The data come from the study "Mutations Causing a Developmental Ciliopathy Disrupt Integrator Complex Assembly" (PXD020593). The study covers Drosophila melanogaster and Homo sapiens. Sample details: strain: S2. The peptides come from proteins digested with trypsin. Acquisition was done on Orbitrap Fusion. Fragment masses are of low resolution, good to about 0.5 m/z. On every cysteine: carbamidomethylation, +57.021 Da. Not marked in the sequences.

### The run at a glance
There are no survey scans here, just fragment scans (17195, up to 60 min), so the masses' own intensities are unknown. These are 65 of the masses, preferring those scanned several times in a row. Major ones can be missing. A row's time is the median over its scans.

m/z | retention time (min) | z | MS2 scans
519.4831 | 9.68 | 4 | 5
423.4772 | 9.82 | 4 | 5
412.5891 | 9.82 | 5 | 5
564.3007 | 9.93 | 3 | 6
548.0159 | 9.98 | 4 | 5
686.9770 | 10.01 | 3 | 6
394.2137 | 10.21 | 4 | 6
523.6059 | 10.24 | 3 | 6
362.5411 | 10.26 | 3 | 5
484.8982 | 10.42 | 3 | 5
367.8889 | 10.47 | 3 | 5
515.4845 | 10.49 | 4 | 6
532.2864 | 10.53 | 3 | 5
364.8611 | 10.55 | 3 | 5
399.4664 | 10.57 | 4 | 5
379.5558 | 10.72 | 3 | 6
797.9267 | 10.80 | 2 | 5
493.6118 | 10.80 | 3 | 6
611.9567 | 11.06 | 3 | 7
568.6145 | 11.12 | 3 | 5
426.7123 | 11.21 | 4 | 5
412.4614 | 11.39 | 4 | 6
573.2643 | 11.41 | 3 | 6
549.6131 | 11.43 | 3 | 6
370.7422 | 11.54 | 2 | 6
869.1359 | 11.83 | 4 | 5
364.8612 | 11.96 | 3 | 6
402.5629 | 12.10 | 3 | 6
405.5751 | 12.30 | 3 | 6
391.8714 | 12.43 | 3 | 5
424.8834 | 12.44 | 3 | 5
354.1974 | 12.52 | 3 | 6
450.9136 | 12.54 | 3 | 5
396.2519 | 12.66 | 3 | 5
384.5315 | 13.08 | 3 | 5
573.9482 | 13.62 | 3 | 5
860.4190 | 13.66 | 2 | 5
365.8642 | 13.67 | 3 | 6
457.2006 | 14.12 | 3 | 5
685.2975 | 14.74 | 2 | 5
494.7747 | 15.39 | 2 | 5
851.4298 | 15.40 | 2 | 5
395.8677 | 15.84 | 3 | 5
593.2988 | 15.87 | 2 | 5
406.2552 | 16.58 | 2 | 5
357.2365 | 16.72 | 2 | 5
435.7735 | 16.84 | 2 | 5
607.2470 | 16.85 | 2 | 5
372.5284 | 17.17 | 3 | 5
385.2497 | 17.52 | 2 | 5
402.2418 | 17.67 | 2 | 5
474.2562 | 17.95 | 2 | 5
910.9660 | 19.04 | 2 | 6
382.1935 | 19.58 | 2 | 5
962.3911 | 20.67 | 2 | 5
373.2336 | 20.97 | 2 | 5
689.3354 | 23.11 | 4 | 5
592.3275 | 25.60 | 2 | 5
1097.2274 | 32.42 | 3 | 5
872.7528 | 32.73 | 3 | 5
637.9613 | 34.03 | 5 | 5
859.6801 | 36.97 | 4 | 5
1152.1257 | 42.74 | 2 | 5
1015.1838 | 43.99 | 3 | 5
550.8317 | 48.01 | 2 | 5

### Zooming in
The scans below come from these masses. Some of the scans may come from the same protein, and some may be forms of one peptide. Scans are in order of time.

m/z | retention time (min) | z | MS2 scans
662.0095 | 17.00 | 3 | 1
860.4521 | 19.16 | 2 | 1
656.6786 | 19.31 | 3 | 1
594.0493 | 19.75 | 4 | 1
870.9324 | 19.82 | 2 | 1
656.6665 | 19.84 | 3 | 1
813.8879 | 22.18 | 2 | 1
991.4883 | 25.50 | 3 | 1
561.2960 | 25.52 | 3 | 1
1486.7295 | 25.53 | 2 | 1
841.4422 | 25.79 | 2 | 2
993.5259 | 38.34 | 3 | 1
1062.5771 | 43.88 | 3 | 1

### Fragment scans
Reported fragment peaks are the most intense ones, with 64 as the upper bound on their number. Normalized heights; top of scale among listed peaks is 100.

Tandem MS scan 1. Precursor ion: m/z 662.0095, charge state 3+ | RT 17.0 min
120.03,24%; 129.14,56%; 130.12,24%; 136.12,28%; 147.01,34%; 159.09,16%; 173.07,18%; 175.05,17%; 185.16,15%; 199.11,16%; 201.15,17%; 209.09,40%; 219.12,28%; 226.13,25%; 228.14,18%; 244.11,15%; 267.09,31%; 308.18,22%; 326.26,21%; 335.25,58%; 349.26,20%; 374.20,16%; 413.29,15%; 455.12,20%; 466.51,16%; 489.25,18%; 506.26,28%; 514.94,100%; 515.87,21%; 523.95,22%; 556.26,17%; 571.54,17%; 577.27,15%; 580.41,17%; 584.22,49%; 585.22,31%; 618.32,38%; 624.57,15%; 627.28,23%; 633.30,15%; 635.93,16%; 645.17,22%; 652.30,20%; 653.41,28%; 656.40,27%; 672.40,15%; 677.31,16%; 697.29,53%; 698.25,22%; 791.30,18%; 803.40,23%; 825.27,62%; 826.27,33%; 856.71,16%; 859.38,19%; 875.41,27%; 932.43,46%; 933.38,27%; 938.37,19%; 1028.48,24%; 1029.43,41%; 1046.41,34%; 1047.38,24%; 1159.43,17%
Peaks accounted for: 825.27: b_7, 697.29: b_6, 584.22: b_5, 932.43: y_9, 209.09: b_2, 618.32: y_5, 1046.41: y_10, 147.01: y_1, 826.27: b_7 13C, 875.41: y_8, 933.38: y_9 13C, 1047.38: y_10 13C, 1028.48: y_10-H2O, 627.28: b_12 2+, 698.25: b_6 13C, 308.18: b_3, 523.95: y_10 2+, 455.12: b_4, 349.26: b_6 2+, 938.37: b_8, 228.14: y_2-H2O or b_4 2+, 489.25: y_4, 580.41: y_11 2+, 1159.43: y_11, 374.20: y_3, 413.29: b_7 2+
First choice: AHVM(+15.99)EIQLNGGSIEDKVK
Probability correct: 99%
Alternatives: none close
Source protein: Large ribosomal subunit protein uL3 (RpL3, O16797)

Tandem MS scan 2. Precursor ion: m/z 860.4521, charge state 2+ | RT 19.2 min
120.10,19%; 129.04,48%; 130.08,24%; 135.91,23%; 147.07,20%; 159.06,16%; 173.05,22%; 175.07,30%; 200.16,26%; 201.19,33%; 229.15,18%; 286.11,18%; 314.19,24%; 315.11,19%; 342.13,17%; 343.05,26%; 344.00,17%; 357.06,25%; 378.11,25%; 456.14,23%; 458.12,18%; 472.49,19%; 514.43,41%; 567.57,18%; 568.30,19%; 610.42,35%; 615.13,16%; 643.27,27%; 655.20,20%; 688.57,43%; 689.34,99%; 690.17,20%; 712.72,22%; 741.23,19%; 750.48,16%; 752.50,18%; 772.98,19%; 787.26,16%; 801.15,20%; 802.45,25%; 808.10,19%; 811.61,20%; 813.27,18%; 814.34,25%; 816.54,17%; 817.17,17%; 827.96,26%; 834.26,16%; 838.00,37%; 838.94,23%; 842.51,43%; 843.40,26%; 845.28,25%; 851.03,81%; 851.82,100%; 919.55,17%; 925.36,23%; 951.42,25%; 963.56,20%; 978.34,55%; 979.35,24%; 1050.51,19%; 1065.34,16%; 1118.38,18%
Peaks accounted for: none
First choice: unidentified

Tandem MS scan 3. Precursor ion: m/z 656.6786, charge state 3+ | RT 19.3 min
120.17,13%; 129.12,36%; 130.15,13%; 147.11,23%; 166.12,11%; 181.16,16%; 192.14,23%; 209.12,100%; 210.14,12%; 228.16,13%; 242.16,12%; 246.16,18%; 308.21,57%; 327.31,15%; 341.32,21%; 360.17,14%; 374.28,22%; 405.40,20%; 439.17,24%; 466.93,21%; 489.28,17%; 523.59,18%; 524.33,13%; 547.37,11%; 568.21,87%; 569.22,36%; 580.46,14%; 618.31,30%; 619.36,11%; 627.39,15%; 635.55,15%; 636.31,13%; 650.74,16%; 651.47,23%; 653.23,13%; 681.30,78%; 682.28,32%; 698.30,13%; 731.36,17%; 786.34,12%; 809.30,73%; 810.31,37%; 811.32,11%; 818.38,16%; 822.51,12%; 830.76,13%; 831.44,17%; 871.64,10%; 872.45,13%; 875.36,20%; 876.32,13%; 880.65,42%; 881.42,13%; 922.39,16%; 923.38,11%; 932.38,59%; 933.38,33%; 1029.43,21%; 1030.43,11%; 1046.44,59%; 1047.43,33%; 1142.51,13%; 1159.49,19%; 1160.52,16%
Compared with scan 1, the neutral mass is about 15.99 Da lighter. Shared peaks include that scan's y_3, y_4, y_5, y_8, y_9, y_10, y_11 and y_11 2+. Moved by the same mass, divided by the ion's charge: that scan's b_4 to 439.17, b_5 to 568.21, b_6 to 681.30, b_6 2+ to 341.32, b_7 to 809.30.
Peaks accounted for: 209.12: b_2, 568.21: b_5, 681.30: b_6, 809.30: b_7, 1046.44: y_10, 932.38: y_9, 308.21: b_3, 880.65: y_16 2+, 810.31: b_7 13C, 129.12: y_1-H2O, 569.22: b_5 13C, 933.38: y_9 13C, 1047.43: y_10 13C, 682.28: b_6 13C, 618.31: y_5, 439.17: b_4, 147.11: y_1, 374.28: y_3, 341.32: b_6 2+, 466.93: y_9 2+, 405.40: b_7 2+, 875.36: y_8, 1159.49: y_11, 246.16: y_2, 489.28: y_4, 731.36: y_6, 1160.52: y_11 13C, 818.38: y_7, 650.74: precursor-H2O 3+, 181.16: a_2, 922.39: b_8, 580.46: y_11 2+, 228.16: y_2-H2O, 876.32: y_8 13C, 830.76: y_15 2+, 923.38: b_8 13C, 547.37: b_10 2+
First choice: AHVMEIQLNGGSIEDKVK
Probability correct: 99%
Alternatives: none close
Source protein: Large ribosomal subunit protein uL3 (RpL3, O16797)

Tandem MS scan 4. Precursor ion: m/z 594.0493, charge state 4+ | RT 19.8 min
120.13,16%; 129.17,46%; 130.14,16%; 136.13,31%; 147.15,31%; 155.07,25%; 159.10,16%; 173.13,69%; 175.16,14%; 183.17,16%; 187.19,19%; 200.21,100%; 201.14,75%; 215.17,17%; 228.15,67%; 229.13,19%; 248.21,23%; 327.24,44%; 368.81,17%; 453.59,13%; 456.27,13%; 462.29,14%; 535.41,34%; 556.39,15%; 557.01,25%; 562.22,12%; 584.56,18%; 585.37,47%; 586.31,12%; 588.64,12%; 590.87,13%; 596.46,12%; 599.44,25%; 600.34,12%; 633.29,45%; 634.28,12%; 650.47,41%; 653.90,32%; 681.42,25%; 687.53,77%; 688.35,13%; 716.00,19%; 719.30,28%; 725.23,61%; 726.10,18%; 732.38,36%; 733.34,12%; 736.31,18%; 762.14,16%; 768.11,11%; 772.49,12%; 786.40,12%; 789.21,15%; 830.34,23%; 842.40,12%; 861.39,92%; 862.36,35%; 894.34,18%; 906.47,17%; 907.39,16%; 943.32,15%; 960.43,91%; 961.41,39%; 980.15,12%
Peaks accounted for: 687.53: y_18 3+, 173.13: a_2, 129.17: y_1-H2O, 650.47: y_11 2+, 535.41: y_9 2+, 653.90: y_17 3+, 136.13: Imm-Y, 147.15: y_1, 599.44: y_5, 830.34: b_8 or y_14 2+, 248.21: y_2, 716.00: y_12 2+, 894.34: y_15 2+, 736.31: y_6, 368.81: y_6 2+, 906.47: y_8, 183.17: b_2-H2O, 462.29: y_4, 588.64: b_11 2+, 980.15: y_17 2+, 600.34: y_5 13C, 772.49: y_13 2+, 596.46: y_15 3+
First choice: AELTGDKDLMTEYGLHHTLTK
Probability correct: 99%
Alternatives: none close
Source protein: Mediator of RNA polymerase II transcription subunit 19 (MED19, Q9VVL6)

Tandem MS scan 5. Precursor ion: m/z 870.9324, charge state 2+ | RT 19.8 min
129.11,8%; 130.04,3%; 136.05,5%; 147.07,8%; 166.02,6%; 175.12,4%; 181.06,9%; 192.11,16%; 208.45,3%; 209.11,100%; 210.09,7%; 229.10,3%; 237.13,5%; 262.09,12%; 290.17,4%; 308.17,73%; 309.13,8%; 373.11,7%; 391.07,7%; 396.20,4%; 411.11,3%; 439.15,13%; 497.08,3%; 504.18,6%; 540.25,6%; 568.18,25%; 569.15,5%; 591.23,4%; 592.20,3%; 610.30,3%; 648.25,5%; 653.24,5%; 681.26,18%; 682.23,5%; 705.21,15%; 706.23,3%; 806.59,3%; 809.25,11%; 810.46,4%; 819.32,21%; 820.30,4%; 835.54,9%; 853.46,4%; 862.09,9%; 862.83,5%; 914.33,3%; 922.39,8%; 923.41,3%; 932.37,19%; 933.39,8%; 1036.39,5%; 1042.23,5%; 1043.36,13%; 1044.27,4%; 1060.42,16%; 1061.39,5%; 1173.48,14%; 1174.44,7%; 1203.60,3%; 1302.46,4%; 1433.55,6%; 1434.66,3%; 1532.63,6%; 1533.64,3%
Against scan 3, this peptide measures about 227.16 Da lighter. Recurring here: scan 3's b_2, b_3, b_4, b_5, b_6, b_7, b_8 and y_1. Moved by the same mass: that scan's y_4 to 262.09 (y_2 here), y_5 to 391.07 (y_3 here), y_6 to 504.18 (y_4 here), y_7 to 591.23 (y_5 here), y_8 to 648.25 (y_6 here).
Peaks accounted for: 209.11: b_2, 308.17: b_3, 568.18: b_5, 819.32: y_8, 932.37: y_9, 681.26: b_6, 1060.42: y_10, 705.21: y_7, 1173.48: y_11, 439.15: b_4, 1043.36: y_10-NH3, 262.09: y_2, 809.25: b_7, 835.54: y_15 2+, 181.06: a_2, 862.09: precursor-H2O 2+, 129.11: y_1-H2O, 922.39: b_8, 933.39: y_9 13C, 147.07: y_1, 391.07: y_3, 373.11: y_3-H2O, 1174.44: y_11 13C, 1433.55: y_13, 540.25: a_5, 1532.63: y_14, 504.18: y_4, 1061.39: y_10 13C, 648.25: y_6, 653.24: a_6, 1036.39: b_9, 569.15: b_5 13C, 682.23: b_6 13C, 290.17: b_3-H2O, 820.30: y_8 13C, 591.23: y_5, 1302.46: y_12, 1044.27: y_10-NH3 13C, 1533.64: y_14 13C, 923.41: b_8 13C, 411.11: a_4, 914.33: y_9-H2O, 706.23: y_7 13C, 1434.66: y_13 13C
First choice: AHVMEIQLNGGSIEDK
Probability correct: 99%
Alternatives: none close
Source protein: Large ribosomal subunit protein uL3 (RpL3, O16797)

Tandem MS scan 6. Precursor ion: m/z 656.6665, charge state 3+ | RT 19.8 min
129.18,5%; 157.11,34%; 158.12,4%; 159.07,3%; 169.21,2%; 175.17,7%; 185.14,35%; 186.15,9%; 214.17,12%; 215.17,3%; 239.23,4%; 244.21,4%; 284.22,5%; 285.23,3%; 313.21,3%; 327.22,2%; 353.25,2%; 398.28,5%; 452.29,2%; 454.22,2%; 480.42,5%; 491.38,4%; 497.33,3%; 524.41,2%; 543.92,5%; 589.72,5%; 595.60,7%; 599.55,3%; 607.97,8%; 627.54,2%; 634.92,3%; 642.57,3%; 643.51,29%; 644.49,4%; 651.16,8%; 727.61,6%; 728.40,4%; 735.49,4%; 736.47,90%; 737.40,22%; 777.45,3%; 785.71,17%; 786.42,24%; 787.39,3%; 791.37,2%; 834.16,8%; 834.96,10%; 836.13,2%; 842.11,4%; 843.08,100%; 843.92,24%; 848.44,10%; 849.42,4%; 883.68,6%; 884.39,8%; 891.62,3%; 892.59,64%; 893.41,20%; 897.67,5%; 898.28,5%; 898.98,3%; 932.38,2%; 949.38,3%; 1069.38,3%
Peaks accounted for: 843.08: y_13 2+, 736.47: y_11 2+, 892.59: y_14 2+, 185.14: b_2, 157.11: a_2 or y_1-H2O, 643.51: y_10 2+, 785.71: y_12 2+, 607.97: y_9 2+, 834.16: y_13-H2O 2+, 175.17: y_1, 398.28: b_4, 284.22: b_3, 897.67: b_15 2+, 543.92: y_8 2+, 313.21: y_2-H2O, 497.33: b_5
First choice: ALVNVWAQHLSEECRR
Probability correct: 99%
Alternatives: none close
Source protein: Large ribosomal subunit protein uL3 (RpL3, O16797)

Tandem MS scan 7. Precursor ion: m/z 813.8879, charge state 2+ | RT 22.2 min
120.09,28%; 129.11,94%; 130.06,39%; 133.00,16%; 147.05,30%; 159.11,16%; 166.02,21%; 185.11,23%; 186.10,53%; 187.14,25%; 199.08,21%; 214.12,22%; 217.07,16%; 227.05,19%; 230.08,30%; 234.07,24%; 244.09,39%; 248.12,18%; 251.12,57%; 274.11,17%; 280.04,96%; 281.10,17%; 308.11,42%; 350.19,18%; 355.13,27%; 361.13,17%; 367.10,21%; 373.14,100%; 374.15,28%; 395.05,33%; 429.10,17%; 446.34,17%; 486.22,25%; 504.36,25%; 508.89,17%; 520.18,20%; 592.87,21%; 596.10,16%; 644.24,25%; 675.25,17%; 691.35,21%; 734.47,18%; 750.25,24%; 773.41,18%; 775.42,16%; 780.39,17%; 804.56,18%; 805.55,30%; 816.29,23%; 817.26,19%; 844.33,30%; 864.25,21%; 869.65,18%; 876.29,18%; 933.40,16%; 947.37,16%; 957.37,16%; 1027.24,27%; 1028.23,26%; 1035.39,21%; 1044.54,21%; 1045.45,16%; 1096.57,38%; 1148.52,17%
Peaks accounted for: 373.14: y_3, 280.04: a_2, 129.11: y_1-H2O, 308.11: b_2, 395.05: b_3, 844.33: y_8, 147.05: y_1, 374.15: y_3 13C, 120.09: Imm-F, 355.13: y_3-H2O, 486.22: y_4, 644.24: y_6, 1044.54: y_10, 367.10: a_3, 773.41: y_7, 133.00: a_1, 1045.45: y_10 13C, 957.37: y_9
First choice: CFSSTSLAESALPEK
Probability correct: 99%
Alternatives: none close
Source protein: DNA repair protein XRCC1 (XRCC1, Q9UB07)

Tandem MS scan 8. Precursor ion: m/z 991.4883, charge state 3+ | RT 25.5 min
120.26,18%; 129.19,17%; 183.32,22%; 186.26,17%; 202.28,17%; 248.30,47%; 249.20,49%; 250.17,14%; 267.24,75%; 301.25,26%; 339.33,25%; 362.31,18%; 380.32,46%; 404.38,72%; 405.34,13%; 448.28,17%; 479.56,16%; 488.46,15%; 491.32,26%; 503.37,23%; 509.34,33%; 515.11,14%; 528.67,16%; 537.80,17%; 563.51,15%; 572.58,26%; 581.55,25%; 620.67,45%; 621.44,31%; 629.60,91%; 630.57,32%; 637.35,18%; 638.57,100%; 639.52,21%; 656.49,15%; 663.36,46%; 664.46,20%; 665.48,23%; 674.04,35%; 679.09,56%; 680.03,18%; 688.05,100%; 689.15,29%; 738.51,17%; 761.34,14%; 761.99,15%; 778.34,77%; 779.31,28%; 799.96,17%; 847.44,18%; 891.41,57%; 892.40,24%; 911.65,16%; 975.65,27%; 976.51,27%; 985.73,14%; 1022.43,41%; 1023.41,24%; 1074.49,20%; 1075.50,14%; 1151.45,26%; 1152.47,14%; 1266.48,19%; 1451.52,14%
Peaks accounted for: 688.05: b_12 2+, 638.57: b_11 2+, 778.34: y_7, 267.24: b_2, 404.38: y_4, 891.41: y_8, 249.20: b_2-H2O, 248.30: y_2, 380.32: b_3, 663.36: y_6, 1022.43: y_9, 509.34: b_4, 779.31: y_7 13C, 975.65: b_8, 491.32: b_4-H2O, 581.55: b_10 2+, 892.40: y_8 13C, 1023.41: y_9 13C, 503.37: y_5, 664.46: y_6 13C, 120.26: Imm-F, 847.44: b_7, 637.35: b_5, 362.31: b_3-H2O, 129.19: y_1-H2O, 799.96: y_14 2+, 911.65: b_16 2+, 488.46: b_8 2+, 985.73: precursor-H2O 3+, 405.34: y_4 13C
First choice: EHLEKPIQVSNVFGQDEMIDCVGVTK
Probability correct: 99%
Alternatives: none close
Source protein: Large ribosomal subunit protein uL3 (RpL3, O16797)

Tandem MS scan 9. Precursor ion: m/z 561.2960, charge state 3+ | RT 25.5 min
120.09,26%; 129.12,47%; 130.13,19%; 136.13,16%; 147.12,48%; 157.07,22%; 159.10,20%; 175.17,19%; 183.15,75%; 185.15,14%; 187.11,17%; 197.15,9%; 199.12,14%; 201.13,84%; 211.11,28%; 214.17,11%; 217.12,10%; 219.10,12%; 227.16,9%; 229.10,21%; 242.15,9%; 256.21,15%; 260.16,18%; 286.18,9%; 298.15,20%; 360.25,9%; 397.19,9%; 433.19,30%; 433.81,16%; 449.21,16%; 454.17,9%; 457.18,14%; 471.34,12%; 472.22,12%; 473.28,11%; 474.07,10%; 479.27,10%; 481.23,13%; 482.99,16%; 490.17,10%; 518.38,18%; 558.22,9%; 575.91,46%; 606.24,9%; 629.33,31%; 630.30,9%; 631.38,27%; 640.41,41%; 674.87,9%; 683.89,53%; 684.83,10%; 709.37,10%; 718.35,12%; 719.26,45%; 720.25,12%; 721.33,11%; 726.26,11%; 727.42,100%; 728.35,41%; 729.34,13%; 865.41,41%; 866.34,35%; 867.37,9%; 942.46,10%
Peaks accounted for: 727.42: y_14 2+, 201.13: a_2, 683.89: y_13 2+, 147.12: y_1, 129.12: y_1-H2O, 575.91: y_11 2+, 640.41: y_12 2+, 865.41: y_8, 629.33: y_6, 433.19: y_8 2+, 229.10: b_2, 260.16: y_2, 187.11: y_3 2+, 482.99: y_9 2+, 718.35: b_7 or y_14-H2O 2+, 630.30: y_6 13C, 558.22: y_5, 242.15: y_2-H2O
First choice: EVSSEDAVHVAANLLK
Probability correct: 99%
Alternatives: none close
Source protein: DNA repair protein XRCC1 (XRCC1, Q9UB07)

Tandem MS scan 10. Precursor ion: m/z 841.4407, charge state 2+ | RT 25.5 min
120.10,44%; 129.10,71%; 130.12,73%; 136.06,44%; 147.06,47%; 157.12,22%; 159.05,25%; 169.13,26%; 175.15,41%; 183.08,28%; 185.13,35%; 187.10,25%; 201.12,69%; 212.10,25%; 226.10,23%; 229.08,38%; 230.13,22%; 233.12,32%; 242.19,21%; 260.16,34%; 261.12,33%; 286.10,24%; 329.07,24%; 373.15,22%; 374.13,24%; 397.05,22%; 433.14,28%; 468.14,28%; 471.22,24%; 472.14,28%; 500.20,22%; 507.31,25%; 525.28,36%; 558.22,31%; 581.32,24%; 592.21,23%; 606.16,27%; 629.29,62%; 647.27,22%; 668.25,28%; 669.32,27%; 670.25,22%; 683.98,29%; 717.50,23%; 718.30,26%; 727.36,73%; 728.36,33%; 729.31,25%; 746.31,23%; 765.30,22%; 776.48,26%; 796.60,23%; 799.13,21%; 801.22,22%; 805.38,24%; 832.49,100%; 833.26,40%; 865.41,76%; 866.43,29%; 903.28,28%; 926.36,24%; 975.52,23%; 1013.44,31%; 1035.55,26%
Same neutral mass as scan 9, at another charge and at about the same time. Recurring here: that scan's y_1, y_2, y_5, y_6, y_8, y_8 2+, y_13 2+ and y_14 2+.
Peaks accounted for: 832.49: precursor-H2O 2+, 865.41: y_8, 727.36: y_14 2+, 129.10: y_1-H2O, 201.12: a_2, 629.29: y_6, 147.06: y_1, 229.08: b_2, 260.16: y_2, 558.22: y_5, 866.43: y_8 13C, 683.98: y_13 2+, 433.14: y_8 2+, 1035.55: y_10, 718.30: b_7 or y_14-H2O 2+, 926.36: a_9, 647.27: b_6, 373.15: y_3, 242.19: y_2-H2O
First choice: EVSSEDAVHVAANLLK
Probability correct: 99%
Alternatives: none close
Source protein: DNA repair protein XRCC1 (XRCC1, Q9UB07)

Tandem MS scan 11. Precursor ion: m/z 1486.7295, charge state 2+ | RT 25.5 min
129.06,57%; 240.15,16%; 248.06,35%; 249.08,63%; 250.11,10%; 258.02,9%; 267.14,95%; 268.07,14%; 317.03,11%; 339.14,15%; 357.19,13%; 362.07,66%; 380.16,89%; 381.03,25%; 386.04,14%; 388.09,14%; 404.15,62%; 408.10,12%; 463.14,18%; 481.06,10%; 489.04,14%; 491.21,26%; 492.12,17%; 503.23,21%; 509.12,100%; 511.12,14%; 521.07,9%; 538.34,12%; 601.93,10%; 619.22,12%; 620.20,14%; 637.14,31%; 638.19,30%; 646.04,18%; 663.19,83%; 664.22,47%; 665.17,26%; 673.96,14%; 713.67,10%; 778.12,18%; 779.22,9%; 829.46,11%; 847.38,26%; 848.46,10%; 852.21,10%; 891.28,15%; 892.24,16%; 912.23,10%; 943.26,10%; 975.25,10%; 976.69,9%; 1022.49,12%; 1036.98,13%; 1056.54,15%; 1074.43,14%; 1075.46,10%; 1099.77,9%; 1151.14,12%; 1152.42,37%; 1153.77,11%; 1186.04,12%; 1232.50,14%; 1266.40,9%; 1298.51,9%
The same neutral mass as scan 8, in a different charge state and at about the same time. The peaks in common include scan 8's b_5, b_7, y_2, y_4, y_5, y_6, y_8 and y_9.
Peaks accounted for: 509.12: b_4, 267.14: b_2, 380.16: b_3, 663.19: y_6, 362.07: b_3-H2O, 249.08: b_2-H2O, 404.15: y_4, 129.06: y_1-H2O, 664.22: y_6 13C, 248.06: y_2, 637.14: b_5, 491.21: b_4-H2O, 847.38: b_7, 381.03: b_3 13C, 503.23: y_5, 891.28: y_8, 1056.54: b_9-H2O, 1074.43: b_9, 1232.50: y_22 2+, 620.20: b_5-NH3, 1022.49: y_9, 619.22: b_5-H2O, 829.46: b_7-H2O, 481.06: a_4, 848.46: b_7 13C, 1075.46: b_9 13C, 1266.40: y_11
First choice: EHLEKPIQVSNVFGQDEMIDCVGVTK
Probability correct: 99%
Alternatives: none close
Source protein: Large ribosomal subunit protein uL3 (RpL3, O16797)

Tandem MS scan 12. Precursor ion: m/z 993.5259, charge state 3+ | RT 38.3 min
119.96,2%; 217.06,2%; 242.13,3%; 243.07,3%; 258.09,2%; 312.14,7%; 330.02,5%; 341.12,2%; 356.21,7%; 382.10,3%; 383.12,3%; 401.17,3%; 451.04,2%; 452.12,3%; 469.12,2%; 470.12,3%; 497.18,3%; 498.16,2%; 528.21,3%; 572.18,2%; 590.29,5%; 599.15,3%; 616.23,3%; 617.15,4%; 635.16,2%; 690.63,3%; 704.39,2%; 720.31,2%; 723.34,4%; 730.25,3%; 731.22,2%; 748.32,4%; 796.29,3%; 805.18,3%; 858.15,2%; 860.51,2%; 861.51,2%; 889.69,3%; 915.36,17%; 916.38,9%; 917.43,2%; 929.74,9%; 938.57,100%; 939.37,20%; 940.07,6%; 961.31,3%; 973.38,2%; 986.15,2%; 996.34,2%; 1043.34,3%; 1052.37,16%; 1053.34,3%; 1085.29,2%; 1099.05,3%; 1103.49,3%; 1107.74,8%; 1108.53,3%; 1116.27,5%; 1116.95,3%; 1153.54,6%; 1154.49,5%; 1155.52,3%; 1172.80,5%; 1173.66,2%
Peaks accounted for: 938.57: y_17 2+, 915.36: y_8, 1052.37: y_9, 916.38: y_8 13C, 929.74: y_17-H2O 2+ or y_17-NH3 2+, 312.14: b_3-H2O, 1153.54: y_10, 1154.49: y_10 13C, 1116.27: y_20 2+, 330.02: b_3, 590.29: y_5, 748.32: b_7, 470.12: b_5-H2O, 730.25: b_7-H2O, 383.12: b_4-H2O, 401.17: b_4, 1053.34: y_9 13C, 1103.49: b_10, 973.38: b_9-NH3, 217.06: b_2, 572.18: y_5-H2O, 635.16: b_6, 119.96: Imm-F
First choice: ESLASFLQNIPGINDLITHPVENSTLR
Probability correct: 99%
Alternatives: none close
Source protein: Mediator of RNA polymerase II transcription subunit 19 (MED19, Q9VVL6)

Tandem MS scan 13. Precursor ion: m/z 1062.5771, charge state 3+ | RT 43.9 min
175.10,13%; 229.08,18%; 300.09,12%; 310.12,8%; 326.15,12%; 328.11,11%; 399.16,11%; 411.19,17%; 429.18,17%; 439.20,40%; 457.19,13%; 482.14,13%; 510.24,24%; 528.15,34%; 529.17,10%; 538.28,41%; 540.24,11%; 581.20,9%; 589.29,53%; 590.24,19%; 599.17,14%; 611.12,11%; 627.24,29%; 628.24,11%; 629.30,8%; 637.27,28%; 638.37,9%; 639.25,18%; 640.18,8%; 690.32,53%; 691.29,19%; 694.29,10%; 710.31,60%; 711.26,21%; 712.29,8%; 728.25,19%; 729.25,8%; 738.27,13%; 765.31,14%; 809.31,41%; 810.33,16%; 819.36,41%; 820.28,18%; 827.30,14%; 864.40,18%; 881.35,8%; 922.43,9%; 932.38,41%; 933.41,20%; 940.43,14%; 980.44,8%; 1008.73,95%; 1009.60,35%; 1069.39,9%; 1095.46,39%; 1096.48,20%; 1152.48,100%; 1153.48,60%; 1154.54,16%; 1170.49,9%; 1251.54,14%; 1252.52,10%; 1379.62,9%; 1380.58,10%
Peaks accounted for: 1152.48: y_10, 1008.73: y_19 2+, 1153.48: y_10 13C, 710.31: b_7-H2O, 690.32: y_6, 589.29: y_5, 809.31: b_8-H2O, 819.36: y_7, 932.38: y_8, 439.20: b_4-H2O, 1095.46: y_9, 528.15: b_5, 627.24: b_6, 510.24: b_5-H2O, 711.26: b_7-H2O 13C, 1096.48: y_9 13C, 933.41: y_8 13C, 728.25: b_7, 590.24: y_5 13C, 691.29: y_6 13C, 820.28: y_7 13C, 229.08: b_2, 429.18: a_4, 810.33: b_8-H2O 13C, 827.30: b_8, 940.43: b_9, 1251.54: y_11, 175.10: y_1, 457.19: b_4, 300.09: a_3, 628.24: b_6 13C, 328.11: b_3, 1252.52: y_11 13C, 529.17: b_5 13C, 1170.49: b_11, 1379.62: y_13, 922.43: b_9-H2O, 1069.39: b_10, 729.25: b_7 13C, 310.12: b_3-H2O
First choice: EVVEAVTVLETPPMIVVGAVGYIETPFGLR
Probability correct: 99%
Alternatives: none close
Source protein: Large ribosomal subunit protein uL3 (RpL3, O16797)

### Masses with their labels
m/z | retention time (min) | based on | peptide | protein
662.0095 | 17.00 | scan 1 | AHVM(+15.99)EIQLNGGSIEDKVK | RpL3
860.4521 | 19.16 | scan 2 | unlabelled | -
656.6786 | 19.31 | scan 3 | AHVMEIQLNGGSIEDKVK | RpL3
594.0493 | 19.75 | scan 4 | AELTGDKDLMTEYGLHHTLTK | MED19
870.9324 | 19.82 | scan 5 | AHVMEIQLNGGSIEDK | RpL3
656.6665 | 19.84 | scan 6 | ALVNVWAQHLSEECRR | RpL3
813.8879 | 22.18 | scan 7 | CFSSTSLAESALPEK | XRCC1
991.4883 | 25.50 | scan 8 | EHLEKPIQVSNVFGQDEMIDCVGVTK | RpL3
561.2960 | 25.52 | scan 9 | EVSSEDAVHVAANLLK | XRCC1
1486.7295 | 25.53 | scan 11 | EHLEKPIQVSNVFGQDEMIDCVGVTK | RpL3
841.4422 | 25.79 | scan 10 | EVSSEDAVHVAANLLK | XRCC1
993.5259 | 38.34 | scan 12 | ESLASFLQNIPGINDLITHPVENSTLR | MED19
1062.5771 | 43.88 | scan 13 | EVVEAVTVLETPPMIVVGAVGYIETPFGLR | RpL3

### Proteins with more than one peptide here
- Scans 1, 3, 5, 6, 8, 11 and 13: 5 peptides of Large ribosomal subunit protein uL3 (RpL3, O16797). These scans cover residues 71-116, 178-195 and 199-224 of its 416 residues.
- Scans 4 and 12: 2 peptides of Mediator of RNA polymerase II transcription subunit 19 (MED19, Q9VVL6). These scans cover residues 62-82 and 90-116 of its 337 residues.
- Scans 7, 9 and 10: 2 peptides of DNA repair protein XRCC1 (XRCC1, Q9UB07). These scans cover residues 11-26 and 108-122 of its 614 residues.